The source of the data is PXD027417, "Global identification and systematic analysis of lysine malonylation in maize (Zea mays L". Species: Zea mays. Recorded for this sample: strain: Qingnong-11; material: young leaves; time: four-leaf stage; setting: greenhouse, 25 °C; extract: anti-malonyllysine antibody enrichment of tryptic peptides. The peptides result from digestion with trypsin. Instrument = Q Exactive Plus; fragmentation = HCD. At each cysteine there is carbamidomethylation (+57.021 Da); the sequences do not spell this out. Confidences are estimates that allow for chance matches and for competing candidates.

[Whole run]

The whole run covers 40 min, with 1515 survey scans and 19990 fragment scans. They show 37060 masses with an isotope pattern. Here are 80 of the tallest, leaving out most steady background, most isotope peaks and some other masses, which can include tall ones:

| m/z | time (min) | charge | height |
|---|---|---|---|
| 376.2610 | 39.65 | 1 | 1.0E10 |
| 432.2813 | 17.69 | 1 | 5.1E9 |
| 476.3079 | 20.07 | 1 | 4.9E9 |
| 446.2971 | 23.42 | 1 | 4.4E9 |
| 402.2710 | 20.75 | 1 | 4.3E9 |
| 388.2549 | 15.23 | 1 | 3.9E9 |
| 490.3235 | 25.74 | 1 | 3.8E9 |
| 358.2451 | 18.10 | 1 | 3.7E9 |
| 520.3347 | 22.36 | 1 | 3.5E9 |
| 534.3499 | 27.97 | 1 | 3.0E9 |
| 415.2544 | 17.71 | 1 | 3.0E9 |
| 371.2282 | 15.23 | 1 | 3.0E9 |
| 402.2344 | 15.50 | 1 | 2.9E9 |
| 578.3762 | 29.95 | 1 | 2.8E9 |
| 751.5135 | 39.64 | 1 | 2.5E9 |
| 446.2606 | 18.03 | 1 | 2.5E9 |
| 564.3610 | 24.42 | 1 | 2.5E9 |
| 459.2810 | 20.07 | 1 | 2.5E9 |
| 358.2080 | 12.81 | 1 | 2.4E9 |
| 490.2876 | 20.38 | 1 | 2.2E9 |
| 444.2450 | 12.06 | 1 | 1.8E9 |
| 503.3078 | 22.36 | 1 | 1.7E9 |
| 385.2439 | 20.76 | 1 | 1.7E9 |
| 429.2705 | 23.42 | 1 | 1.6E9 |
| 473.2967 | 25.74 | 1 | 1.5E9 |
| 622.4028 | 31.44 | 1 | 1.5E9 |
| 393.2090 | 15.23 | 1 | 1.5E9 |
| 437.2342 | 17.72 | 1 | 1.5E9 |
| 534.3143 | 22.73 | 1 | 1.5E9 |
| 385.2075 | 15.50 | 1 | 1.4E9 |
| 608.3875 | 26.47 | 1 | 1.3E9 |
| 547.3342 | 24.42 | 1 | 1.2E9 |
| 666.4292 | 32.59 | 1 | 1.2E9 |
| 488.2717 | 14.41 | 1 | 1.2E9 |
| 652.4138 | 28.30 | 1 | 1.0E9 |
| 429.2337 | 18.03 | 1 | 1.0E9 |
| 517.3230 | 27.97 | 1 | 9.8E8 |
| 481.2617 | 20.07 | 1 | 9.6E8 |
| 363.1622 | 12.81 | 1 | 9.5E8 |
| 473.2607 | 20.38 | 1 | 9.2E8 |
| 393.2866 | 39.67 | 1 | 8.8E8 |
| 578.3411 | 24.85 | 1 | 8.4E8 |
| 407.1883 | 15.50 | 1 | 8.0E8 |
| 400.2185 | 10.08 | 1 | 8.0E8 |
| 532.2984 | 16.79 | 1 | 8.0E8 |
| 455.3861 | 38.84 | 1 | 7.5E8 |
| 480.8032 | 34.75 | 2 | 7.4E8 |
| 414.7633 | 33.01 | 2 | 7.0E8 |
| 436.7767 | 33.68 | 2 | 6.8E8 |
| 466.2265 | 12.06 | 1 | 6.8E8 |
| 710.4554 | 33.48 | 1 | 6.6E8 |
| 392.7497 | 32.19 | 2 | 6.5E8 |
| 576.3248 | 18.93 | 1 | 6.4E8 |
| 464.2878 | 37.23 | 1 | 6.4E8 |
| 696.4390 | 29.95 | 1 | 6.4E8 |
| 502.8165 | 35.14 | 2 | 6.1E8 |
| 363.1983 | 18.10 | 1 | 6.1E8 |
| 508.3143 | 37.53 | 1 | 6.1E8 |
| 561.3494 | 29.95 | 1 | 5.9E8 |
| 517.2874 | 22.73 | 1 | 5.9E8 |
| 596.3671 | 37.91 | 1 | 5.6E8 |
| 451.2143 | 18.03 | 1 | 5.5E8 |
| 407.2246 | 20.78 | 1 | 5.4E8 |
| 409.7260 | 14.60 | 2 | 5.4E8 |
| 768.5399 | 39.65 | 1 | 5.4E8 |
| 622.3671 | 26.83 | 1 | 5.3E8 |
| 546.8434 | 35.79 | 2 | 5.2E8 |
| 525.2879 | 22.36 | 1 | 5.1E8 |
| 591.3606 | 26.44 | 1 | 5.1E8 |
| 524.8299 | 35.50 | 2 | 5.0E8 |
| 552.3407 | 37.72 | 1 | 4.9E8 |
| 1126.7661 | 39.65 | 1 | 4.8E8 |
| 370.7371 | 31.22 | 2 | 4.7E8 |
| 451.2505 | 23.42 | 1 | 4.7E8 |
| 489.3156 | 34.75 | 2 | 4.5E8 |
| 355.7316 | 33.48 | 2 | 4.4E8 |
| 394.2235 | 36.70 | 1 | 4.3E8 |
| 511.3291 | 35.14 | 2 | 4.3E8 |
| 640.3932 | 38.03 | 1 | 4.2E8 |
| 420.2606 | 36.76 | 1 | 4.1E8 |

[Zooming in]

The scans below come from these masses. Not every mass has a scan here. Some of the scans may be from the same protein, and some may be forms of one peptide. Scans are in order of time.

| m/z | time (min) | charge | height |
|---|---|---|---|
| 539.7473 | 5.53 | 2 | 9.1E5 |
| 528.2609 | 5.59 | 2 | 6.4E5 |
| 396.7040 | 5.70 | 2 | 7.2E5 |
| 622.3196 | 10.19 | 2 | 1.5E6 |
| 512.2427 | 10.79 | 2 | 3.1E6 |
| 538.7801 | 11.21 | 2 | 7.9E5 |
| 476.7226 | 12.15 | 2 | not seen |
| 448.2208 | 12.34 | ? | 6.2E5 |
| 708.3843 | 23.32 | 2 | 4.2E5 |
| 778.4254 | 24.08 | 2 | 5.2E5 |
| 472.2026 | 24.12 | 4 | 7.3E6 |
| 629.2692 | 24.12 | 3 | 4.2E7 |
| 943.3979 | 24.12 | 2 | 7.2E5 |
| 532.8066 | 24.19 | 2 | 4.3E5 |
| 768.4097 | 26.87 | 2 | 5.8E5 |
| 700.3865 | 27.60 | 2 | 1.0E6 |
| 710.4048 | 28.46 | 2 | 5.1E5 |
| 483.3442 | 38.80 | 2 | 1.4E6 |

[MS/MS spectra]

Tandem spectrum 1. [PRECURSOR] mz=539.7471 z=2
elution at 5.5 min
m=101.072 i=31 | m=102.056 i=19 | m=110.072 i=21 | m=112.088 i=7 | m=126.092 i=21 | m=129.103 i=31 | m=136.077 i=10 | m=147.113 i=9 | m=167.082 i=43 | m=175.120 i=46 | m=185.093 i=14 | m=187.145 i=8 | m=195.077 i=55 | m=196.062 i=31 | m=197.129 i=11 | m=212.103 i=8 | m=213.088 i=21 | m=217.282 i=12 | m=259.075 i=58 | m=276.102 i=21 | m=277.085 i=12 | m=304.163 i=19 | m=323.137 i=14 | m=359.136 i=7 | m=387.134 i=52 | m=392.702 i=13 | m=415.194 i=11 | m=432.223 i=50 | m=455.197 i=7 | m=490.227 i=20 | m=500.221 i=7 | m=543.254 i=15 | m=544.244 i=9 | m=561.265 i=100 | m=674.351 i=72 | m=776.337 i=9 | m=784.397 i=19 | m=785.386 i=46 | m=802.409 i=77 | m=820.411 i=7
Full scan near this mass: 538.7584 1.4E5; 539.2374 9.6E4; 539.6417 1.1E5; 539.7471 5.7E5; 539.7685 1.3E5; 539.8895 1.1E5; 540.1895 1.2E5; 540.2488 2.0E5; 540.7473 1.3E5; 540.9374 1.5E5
Rank 1: EM(+15.99)QLEQER
Confidence in the match: 0.99
Alternative assignments: none in contention
What each peak is: 101.072 immonium Q; 102.056 a1; 112.088 immonium R-17; 175.120 y1; 213.088 b2-64; 259.075 b2-18; 276.102 int(M(+15.99)Q); 277.085 b2; 304.163 y2; 387.134 b3-18; 392.702 y6-18^2; 415.194 y3-17; 432.223 y3; 500.221 b4-18; 543.254 y4-18; 544.244 y4-17; 561.265 y4; 674.351 y5; 784.397 y6-18; 785.386 y6-17; 802.409 y6

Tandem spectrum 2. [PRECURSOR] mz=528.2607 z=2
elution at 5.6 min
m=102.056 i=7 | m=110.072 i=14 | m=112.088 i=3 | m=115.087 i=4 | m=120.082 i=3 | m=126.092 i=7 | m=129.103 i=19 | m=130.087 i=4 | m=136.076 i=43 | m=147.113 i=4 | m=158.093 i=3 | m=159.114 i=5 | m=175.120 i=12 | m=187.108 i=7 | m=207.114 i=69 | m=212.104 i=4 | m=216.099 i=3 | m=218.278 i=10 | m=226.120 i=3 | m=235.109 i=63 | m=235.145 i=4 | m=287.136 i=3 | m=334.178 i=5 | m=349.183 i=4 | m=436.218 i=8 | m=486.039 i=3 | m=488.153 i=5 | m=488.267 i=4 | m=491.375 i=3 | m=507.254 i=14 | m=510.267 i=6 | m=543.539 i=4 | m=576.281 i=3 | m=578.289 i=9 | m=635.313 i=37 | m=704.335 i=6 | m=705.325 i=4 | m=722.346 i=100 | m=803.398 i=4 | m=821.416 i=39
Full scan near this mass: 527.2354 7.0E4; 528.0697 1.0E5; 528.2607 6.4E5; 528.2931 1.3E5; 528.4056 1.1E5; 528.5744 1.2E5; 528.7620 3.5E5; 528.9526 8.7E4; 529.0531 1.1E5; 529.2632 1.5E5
Rank 1: AYVSGAASSSR
Confidence in the match: 0.99
Alternative assignments: none in contention
What each peak is: 112.088 immonium R-17; 136.076 immonium Y; 158.093 y1-17; 159.114 int(VS-28); 175.120 y1; 187.108 int(VS); 207.114 a2; 216.099 int(SGA); 235.109 b2; 287.136 int(SGAA); 334.178 b3; 349.183 y3; 436.218 y4; 507.254 y5; 578.289 y6; 635.313 y7; 704.335 y8-18; 705.325 y8-17; 722.346 y8; 803.398 y9-18; 821.416 y9

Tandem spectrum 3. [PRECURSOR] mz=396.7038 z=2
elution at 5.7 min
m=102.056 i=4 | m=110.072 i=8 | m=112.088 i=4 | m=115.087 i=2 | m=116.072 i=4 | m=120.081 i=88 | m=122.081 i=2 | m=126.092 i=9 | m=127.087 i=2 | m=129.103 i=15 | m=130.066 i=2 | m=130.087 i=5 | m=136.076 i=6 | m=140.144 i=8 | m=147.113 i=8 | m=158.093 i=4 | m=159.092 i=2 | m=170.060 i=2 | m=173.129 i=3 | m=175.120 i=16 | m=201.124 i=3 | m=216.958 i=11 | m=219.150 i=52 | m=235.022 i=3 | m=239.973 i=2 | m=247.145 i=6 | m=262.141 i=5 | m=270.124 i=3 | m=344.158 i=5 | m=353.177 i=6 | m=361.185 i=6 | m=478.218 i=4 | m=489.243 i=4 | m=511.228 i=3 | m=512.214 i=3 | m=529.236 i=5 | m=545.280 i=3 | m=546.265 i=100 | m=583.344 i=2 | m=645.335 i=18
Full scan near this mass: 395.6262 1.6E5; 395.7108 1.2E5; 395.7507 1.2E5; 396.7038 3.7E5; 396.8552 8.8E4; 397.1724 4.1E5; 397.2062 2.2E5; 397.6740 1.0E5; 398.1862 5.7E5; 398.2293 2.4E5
Rank 1: FVGQGER
Confidence in the match: 0.99
Alternative assignments: none in contention
What each peak is: 102.056 immonium E; 112.088 immonium R-17; 120.081 immonium F; 158.093 y1-17; 175.120 y1; 219.150 a2; 247.145 b2; 344.158 y3-17; 361.185 y3; 489.243 b5; 529.236 y5-17; 546.265 y5; 645.335 y6

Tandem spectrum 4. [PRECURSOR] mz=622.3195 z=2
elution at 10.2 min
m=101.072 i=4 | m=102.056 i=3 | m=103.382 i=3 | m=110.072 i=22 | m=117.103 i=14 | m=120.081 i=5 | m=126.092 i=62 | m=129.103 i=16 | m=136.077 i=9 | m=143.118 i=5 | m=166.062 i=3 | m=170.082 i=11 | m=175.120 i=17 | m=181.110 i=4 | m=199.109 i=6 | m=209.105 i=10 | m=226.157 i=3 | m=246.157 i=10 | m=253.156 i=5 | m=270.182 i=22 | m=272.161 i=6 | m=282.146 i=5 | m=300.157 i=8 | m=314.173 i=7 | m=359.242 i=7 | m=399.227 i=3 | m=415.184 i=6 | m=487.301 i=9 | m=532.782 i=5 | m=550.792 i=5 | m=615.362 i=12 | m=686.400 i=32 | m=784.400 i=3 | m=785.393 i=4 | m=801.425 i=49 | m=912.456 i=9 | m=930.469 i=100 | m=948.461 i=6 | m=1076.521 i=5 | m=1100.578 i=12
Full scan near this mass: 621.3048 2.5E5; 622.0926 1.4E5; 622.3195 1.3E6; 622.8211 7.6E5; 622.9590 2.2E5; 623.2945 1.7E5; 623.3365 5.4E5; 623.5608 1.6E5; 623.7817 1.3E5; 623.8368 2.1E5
Rank 1: VK(+86.00)EDAQQLAR
Confidence in the match: 0.99
Alternative assignments: none in contention
What each peak is: 101.072 immonium Q; 102.056 immonium E; 175.120 y1; 246.157 y2; 314.173 b2; 359.242 y3; 487.301 y4; 615.362 y5; 686.400 y6; 784.400 y7-17; 801.425 y7; 912.456 y8-18; 930.469 y8

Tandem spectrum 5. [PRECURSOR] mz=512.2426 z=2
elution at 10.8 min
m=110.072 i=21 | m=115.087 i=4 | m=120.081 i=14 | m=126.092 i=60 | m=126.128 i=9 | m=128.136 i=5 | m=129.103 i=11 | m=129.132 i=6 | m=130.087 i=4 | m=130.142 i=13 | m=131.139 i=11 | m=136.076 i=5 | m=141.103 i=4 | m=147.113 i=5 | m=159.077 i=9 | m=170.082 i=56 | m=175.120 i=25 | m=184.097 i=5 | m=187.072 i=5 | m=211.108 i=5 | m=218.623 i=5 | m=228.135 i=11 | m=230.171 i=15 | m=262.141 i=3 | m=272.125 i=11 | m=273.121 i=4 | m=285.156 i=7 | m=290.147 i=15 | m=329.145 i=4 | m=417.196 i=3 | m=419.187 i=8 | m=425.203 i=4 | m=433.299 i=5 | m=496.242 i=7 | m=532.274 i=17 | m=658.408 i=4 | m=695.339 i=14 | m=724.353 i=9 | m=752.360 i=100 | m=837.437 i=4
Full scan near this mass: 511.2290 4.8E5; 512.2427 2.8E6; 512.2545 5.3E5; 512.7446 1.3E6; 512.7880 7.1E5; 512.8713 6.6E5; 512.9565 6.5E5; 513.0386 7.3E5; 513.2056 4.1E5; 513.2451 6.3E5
Rank 1: GK(+86.00)GYLEDR
Confidence in the match: 0.99
Alternative assignments: none in contention
What each peak is: 136.076 immonium Y; 175.120 y1; 272.125 b2; 273.121 y2-17; 290.147 y2; 329.145 b3; 419.187 y3; 532.274 y4; 695.339 y5; 752.360 y6

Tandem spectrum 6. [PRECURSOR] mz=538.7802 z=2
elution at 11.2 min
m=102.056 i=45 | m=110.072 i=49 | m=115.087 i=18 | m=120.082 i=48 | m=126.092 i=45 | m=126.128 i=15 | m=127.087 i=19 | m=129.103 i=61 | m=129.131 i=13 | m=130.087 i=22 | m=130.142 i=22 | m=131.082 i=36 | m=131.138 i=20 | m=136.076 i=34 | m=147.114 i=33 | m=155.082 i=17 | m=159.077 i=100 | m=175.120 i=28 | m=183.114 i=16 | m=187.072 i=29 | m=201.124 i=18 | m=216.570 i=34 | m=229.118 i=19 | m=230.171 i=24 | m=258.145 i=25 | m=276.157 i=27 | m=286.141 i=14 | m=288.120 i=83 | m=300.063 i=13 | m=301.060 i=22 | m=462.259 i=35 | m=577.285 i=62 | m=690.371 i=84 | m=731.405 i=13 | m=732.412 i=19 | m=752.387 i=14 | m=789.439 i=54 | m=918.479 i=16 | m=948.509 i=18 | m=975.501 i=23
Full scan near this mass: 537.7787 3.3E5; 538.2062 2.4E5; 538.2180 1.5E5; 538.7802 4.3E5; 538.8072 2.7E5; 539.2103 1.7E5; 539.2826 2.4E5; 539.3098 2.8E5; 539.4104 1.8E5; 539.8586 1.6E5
Rank 1: TGEVIDSVEK
Confidence in the match: 0.99
Alternative assignments: none in contention
What each peak is: 102.056 immonium E; 129.103 y1-18; 130.087 y1-17; 131.082 a2; 147.114 y1; 159.077 b2; 187.072 int(GE); 201.124 int(EV-28); 229.118 int(EV); 258.145 y2-18; 276.157 y2; 286.141 int(GEV); 288.120 b3; 462.259 y4; 577.285 y5; 690.371 y6; 789.439 y7; 918.479 y8; 975.501 y9

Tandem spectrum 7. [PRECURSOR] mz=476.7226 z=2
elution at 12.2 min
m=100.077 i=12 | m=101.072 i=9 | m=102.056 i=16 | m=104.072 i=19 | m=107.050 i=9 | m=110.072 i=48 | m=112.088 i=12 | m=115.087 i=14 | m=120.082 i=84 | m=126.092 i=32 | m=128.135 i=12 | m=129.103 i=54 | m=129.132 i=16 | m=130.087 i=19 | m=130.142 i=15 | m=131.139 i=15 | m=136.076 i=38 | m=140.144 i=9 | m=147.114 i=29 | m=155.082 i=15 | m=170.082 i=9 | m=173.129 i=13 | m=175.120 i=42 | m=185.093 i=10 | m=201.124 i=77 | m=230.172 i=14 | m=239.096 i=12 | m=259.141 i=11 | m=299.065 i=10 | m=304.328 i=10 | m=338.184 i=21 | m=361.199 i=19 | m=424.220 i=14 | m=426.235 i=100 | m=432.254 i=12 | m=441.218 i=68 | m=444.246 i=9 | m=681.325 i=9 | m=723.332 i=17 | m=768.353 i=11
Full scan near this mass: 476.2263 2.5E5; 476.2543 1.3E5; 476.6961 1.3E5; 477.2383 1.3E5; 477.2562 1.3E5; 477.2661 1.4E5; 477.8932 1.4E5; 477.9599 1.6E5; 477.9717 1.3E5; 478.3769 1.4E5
Rank 1: (+42.01)-AASDVEYR
Confidence in the match: 0.90
Alternative assignments: none in contention
What each peak is: 102.056 immonium E; 112.088 immonium R-17; 136.076 immonium Y; 175.120 y1; 185.093 b2; 338.184 y2; 681.325 y5; 768.353 y6

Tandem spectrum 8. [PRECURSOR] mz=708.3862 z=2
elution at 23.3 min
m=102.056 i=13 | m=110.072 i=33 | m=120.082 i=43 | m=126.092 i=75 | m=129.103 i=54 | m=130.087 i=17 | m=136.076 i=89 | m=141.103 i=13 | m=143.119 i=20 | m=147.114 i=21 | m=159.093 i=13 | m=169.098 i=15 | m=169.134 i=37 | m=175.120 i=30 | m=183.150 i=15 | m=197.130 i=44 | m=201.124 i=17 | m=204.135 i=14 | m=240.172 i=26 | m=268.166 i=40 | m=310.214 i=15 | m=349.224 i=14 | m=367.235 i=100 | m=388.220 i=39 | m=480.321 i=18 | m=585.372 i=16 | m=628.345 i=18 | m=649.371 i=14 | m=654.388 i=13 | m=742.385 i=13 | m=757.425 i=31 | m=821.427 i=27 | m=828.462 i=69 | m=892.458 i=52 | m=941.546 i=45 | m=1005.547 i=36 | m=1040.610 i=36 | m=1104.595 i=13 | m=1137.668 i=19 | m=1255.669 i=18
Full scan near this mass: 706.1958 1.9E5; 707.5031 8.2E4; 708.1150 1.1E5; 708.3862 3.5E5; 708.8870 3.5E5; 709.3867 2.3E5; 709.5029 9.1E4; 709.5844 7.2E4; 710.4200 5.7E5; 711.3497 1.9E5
Rank 1: K(+86.00)PVIAGDTLIM(+15.99)R
Confidence in the match: 0.90
Alternative assignments: none in contention
What each peak is: 175.120 y1; 585.372 y5-64; 649.371 y5; 757.425 y7-64; 821.427 y7; 828.462 y8-64; 892.458 y8; 941.546 y9-64; 1005.547 y9; 1040.610 y10-64; 1104.595 y10; 1137.668 y11-64

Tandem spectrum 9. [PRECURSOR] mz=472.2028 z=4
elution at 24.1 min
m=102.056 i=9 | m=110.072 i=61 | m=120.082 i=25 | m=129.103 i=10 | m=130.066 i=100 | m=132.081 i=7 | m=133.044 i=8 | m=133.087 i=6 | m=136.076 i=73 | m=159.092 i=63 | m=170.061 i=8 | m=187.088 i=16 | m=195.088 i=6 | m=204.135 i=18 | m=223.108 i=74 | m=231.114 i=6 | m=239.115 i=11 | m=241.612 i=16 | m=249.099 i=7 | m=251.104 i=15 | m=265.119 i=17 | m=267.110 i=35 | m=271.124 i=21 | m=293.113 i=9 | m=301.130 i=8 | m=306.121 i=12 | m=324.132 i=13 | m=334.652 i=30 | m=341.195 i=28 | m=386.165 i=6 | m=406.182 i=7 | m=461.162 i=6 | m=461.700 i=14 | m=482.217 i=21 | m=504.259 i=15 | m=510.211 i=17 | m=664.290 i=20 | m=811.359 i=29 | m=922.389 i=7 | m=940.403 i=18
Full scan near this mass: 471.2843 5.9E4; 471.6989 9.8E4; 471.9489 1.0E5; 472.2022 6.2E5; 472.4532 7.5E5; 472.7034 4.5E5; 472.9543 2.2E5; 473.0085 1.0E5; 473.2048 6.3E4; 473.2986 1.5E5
Rank 1: HEGWWSYEFCYHGK
Confidence in the match: 0.99
Alternative assignments: none in contention
What each peak is: 102.056 immonium E; 110.072 immonium H; 120.082 immonium F; 129.103 y1-18; 133.044 immonium C(cam); 136.076 immonium Y; 159.092 immonium W; 195.088 int(HG); 204.135 y2; 223.108 int(SY-28); 239.115 a2; 249.099 b2-18; 251.104 int(SY); 265.119 int(YE-28); 267.110 b2; 271.124 y6^3; 293.113 int(YE); 301.130 int(YH); 306.121 b3-18; 324.132 b3; 341.195 y3; 406.182 y6^2; 461.162 int(CYH); 461.700 y7-18^2; 482.217 a4; 504.259 y4; 510.211 b4; 664.290 y5; 811.359 y6; 922.389 y7-18; 940.403 y7

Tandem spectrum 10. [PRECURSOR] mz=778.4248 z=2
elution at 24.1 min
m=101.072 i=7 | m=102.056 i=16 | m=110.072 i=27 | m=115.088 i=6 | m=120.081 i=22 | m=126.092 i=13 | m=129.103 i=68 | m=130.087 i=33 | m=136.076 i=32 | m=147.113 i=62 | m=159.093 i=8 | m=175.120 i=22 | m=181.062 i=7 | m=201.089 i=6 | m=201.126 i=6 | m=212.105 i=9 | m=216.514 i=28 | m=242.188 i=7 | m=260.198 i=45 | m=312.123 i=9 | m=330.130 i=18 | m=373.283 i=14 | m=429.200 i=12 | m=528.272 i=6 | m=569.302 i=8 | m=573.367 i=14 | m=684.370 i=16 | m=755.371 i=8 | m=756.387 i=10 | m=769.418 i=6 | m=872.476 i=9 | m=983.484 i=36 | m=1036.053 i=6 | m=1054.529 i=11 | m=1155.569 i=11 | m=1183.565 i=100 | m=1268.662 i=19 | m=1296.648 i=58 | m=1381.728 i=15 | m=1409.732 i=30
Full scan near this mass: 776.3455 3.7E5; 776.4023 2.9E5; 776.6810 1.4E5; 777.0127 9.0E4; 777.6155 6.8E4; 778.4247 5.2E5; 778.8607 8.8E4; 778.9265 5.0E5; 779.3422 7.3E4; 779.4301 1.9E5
Rank 1: (+42.01)-ASEVVRPSDAELLK
Confidence in the match: 0.99
Alternative assignments: none in contention
What each peak is: 102.056 immonium E; 129.103 y1-18; 130.087 y1-17; 147.113 y1; 201.089 b2; 242.188 y2-18; 260.198 y2; 312.123 b3-18; 330.130 b3; 373.283 y3; 429.200 b4; 528.272 b5; 573.367 y5; 684.370 b6; 769.418 prec-18^2; 872.476 y8; 983.484 b9; 1054.529 b10; 1155.569 a11; 1183.565 b11; 1268.662 a12; 1296.648 b12; 1381.728 a13; 1409.732 b13

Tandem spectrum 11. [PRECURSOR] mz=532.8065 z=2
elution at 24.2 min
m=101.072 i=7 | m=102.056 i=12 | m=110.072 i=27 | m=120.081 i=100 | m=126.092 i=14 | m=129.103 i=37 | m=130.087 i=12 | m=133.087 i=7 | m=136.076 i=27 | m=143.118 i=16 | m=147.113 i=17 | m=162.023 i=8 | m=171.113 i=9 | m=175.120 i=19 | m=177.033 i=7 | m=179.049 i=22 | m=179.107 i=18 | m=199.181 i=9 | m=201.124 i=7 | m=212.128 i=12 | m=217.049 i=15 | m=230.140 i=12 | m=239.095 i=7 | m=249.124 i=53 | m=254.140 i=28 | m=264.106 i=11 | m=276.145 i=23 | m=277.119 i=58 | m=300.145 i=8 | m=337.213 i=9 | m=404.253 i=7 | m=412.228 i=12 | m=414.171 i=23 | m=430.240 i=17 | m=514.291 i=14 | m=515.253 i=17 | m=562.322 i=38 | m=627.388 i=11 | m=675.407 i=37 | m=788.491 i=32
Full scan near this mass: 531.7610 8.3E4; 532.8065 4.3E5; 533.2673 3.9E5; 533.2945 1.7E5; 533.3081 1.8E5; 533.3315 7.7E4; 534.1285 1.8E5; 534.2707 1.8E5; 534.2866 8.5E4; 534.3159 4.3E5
Rank 1: FEIIGTSGIK
Confidence in the match: 0.99
Alternative assignments: none in contention
What each peak is: 102.056 immonium E; 120.081 immonium F; 129.103 y1-18; 130.087 y1-17; 143.118 int(IG-28); 147.113 y1; 171.113 int(IG); 249.124 a2; 277.119 b2; 404.253 y4; 562.322 y6; 675.407 y7; 788.491 y8

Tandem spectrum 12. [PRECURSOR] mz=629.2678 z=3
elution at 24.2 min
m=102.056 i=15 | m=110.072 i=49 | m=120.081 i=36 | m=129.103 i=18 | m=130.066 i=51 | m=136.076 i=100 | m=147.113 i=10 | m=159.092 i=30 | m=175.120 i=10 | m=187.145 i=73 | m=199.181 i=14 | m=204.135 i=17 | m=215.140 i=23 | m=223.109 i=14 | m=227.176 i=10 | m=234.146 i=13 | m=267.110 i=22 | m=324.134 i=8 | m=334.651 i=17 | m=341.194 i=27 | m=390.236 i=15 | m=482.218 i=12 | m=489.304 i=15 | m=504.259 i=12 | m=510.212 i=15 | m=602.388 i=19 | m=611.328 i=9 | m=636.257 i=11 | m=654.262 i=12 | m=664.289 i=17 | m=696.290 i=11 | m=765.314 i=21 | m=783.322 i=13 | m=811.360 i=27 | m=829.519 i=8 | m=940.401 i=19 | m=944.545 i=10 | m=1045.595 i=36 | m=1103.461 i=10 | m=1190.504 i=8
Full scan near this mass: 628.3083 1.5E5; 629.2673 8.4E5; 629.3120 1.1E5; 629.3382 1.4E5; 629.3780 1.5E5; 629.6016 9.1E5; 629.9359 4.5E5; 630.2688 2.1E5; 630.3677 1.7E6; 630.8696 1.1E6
Same neutral mass as scan 9, at another charge and at about the same time. The peaks in common include that scan's b3, b4, y2, y3, y4, y5, y6 and y7.
Rank 1: HEGWWSYEFCYHGK
Confidence in the match: 0.99
Alternative assignments: none in contention
What each peak is: 102.056 immonium E; 110.072 immonium H; 120.081 immonium F; 129.103 y1-18; 136.076 immonium Y; 147.113 y1; 159.092 immonium W; 204.135 y2; 267.110 b2; 324.134 b3; 341.194 y3; 482.218 a4; 504.259 y4; 510.212 b4; 664.289 y5; 696.290 b5; 765.314 b6-18; 783.322 b6; 811.360 y6; 940.401 y7; 1103.461 y8; 1190.504 y9

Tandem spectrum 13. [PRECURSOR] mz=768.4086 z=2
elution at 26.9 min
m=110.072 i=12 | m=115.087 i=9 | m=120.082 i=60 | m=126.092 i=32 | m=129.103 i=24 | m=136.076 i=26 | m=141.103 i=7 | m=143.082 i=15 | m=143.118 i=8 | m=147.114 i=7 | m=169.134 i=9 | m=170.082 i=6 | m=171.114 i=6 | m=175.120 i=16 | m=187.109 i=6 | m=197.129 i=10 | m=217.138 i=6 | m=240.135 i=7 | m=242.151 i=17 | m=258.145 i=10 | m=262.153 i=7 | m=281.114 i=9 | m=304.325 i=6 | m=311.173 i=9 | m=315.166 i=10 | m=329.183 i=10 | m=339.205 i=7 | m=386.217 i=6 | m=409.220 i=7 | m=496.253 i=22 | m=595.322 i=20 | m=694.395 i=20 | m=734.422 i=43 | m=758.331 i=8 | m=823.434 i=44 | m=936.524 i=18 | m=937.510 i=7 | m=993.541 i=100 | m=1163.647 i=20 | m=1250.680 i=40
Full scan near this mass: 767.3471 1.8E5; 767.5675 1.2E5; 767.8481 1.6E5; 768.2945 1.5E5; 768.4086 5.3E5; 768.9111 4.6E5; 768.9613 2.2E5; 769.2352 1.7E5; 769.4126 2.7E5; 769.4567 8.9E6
Rank 1: AAVSK(+86.00)GIEVVSFSR
Confidence in the match: 0.99
Alternative assignments: none in contention
What each peak is: 115.087 a2; 120.082 immonium F; 143.082 b2; 143.118 int(AV-28); 171.114 int(AV); 175.120 y1; 187.109 int(VS); 240.135 int(AVS-18); 242.151 b3; 258.145 int(AVS); 262.153 y2; 311.173 b4-18; 329.183 b4; 409.220 y3; 496.253 y4; 595.322 y5; 694.395 y6; 823.434 y7; 936.524 y8; 993.541 y9

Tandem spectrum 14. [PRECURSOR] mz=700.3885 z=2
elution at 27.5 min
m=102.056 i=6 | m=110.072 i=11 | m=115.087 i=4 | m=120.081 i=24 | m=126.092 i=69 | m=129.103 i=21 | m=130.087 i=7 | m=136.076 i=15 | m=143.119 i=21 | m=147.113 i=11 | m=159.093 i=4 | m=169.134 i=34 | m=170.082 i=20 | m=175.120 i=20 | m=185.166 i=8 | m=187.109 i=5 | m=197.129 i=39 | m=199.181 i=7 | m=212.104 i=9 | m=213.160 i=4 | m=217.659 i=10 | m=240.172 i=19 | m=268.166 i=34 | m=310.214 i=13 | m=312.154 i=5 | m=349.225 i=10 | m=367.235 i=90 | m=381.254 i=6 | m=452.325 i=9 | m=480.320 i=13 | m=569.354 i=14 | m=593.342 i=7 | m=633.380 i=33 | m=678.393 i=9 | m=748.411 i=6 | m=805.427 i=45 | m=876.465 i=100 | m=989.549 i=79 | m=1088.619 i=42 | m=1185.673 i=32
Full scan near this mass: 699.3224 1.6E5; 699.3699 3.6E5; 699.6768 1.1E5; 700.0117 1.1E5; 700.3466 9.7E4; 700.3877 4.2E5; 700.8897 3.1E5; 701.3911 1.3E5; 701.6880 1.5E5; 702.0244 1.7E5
Compared with scan 8, the neutral mass is about 16.00 Da lighter. The peaks in common include scan 8's y1. Shifted by that mass: that scan's y5 to 633.380, y7 to 805.427, y8 to 876.465, y9 to 989.549, y10 to 1088.619.
Rank 1: K(+86.00)PVIAGDTLIMR
Confidence in the match: 0.99
Alternative assignments: none in contention
What each peak is: 169.134 int(PV-28); 175.120 y1; 185.166 int(VI-28); 187.109 a1; 197.129 int(PV); 213.160 int(VI); 310.214 int(PVI); 312.154 b2; 381.254 int(PVIA); 593.342 y11^2; 633.380 y5; 748.411 y6; 805.427 y7; 876.465 y8; 989.549 y9; 1088.619 y10; 1185.673 y11

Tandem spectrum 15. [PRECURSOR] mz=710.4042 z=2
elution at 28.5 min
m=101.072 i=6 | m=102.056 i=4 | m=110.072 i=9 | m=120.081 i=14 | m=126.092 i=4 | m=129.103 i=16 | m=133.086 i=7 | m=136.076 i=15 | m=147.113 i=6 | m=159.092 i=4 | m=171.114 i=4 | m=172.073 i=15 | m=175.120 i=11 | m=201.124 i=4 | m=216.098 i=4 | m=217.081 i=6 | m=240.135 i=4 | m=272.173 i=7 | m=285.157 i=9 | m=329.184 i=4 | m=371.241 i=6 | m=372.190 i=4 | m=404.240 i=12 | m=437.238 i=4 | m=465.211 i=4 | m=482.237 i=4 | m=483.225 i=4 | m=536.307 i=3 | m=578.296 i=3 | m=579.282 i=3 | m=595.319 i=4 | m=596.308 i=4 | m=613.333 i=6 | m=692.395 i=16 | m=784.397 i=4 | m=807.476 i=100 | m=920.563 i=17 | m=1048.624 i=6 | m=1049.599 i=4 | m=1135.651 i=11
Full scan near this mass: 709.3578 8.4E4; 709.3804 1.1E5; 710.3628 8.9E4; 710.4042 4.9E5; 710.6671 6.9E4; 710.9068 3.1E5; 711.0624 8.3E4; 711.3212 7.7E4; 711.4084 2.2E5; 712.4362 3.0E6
Rank 1: GNLSQLPPLEVPR
Confidence in the match: 0.99
Alternative assignments: none in contention
What each peak is: 101.072 immonium Q; 102.056 immonium E; 172.073 b2; 175.120 y1; 201.124 int(LS); 216.098 int(SQ); 272.173 y2; 285.157 b3; 329.184 int(LSQ); 371.241 y3; 372.190 b4; 404.240 y7^2; 437.238 int(PPLE); 482.237 b5-18; 483.225 b5-17; 536.307 int(PPLEV); 595.319 b6-18; 596.308 b6-17; 613.333 b6; 807.476 y7; 920.563 y8; 1048.624 y9; 1135.651 y10

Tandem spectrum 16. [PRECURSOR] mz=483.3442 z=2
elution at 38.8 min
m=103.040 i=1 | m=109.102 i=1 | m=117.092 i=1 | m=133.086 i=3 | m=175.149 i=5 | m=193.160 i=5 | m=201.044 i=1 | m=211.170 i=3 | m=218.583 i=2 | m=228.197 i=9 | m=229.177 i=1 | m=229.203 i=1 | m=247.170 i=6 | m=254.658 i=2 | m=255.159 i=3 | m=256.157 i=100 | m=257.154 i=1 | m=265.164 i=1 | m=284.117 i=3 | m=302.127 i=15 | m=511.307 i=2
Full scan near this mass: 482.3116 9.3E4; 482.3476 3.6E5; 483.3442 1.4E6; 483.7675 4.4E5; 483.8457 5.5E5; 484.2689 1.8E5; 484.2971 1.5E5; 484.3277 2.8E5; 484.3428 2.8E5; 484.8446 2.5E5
Rank 1: no peptide assigned

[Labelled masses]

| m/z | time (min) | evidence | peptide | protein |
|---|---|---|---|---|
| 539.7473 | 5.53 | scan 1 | EM(+15.99)QLEQER | Large ribosomal subunit protein bL9c (B4FU53) |
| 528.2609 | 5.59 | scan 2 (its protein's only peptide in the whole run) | AYVSGAASSSR | Endo-1,3;1,4-beta-D-glucanase (Q9ZT66) (rests on one peptide) |
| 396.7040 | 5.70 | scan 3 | FVGQGER | signal-recognition-particle GTPase (A0A1D6ITB4) |
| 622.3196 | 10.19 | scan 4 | VK(+86.00)EDAQQLAR | Large ribosomal subunit protein bL9c (B4FU53) |
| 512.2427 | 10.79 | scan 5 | GK(+86.00)GYLEDR | GLN2 |
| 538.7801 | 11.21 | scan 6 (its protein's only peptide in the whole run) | TGEVIDSVEK | 50S ribosomal protein L24 chloroplastic (A0A1D6GTP1) (rests on one peptide) |
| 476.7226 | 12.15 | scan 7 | (+42.01)-AASDVEYR | Uncharacterized protein (C0PBL7) |
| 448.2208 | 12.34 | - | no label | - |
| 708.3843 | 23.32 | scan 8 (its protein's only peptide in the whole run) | K(+86.00)PVIAGDTLIM(+15.99)R | 3-hydroxyacyl-[acyl-carrier-protein] dehydratase (A0A3L6EYB9) (rests on one peptide) |
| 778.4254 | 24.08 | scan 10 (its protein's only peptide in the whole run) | (+42.01)-ASEVVRPSDAELLK | SBP1 (rests on one peptide) |
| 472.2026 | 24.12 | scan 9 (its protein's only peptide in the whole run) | HEGWWSYEFCYHGK | Protein OS-9 homolog (A0A8J8YDD9) (rests on one peptide) |
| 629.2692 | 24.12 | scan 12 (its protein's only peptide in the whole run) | HEGWWSYEFCYHGK | Protein OS-9 homolog (A0A8J8YDD9) (rests on one peptide) |
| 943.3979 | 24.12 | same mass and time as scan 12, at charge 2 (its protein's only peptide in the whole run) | HEGWWSYEFCYHGK | Protein OS-9 homolog (A0A8J8YDD9) (rests on one peptide) |
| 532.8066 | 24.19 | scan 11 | FEIIGTSGIK | HrBP1 |
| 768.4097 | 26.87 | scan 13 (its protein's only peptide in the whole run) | AAVSK(+86.00)GIEVVSFSR | HIRAN domain-containing protein (A0A3L6G281) (rests on one peptide) |
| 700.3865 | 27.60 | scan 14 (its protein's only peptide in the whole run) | K(+86.00)PVIAGDTLIMR | 3-hydroxyacyl-[acyl-carrier-protein] dehydratase (A0A3L6EYB9) (rests on one peptide) |
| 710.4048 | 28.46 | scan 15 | GNLSQLPPLEVPR | HrBP1 |
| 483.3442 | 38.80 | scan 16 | no label | - |

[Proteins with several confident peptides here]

- Scans 1 and 4: 2 peptides of Large ribosomal subunit protein bL9c (LOC100285012, B4FU53). These scans cover residues 92-99 and 107-116 of its 194 residues.
- Scans 11 and 15: 2 peptides of Harpin binding protein 1 (HrBP1, Q5QJA2). These scans cover residues 198-207 and 219-231 of its 272 residues.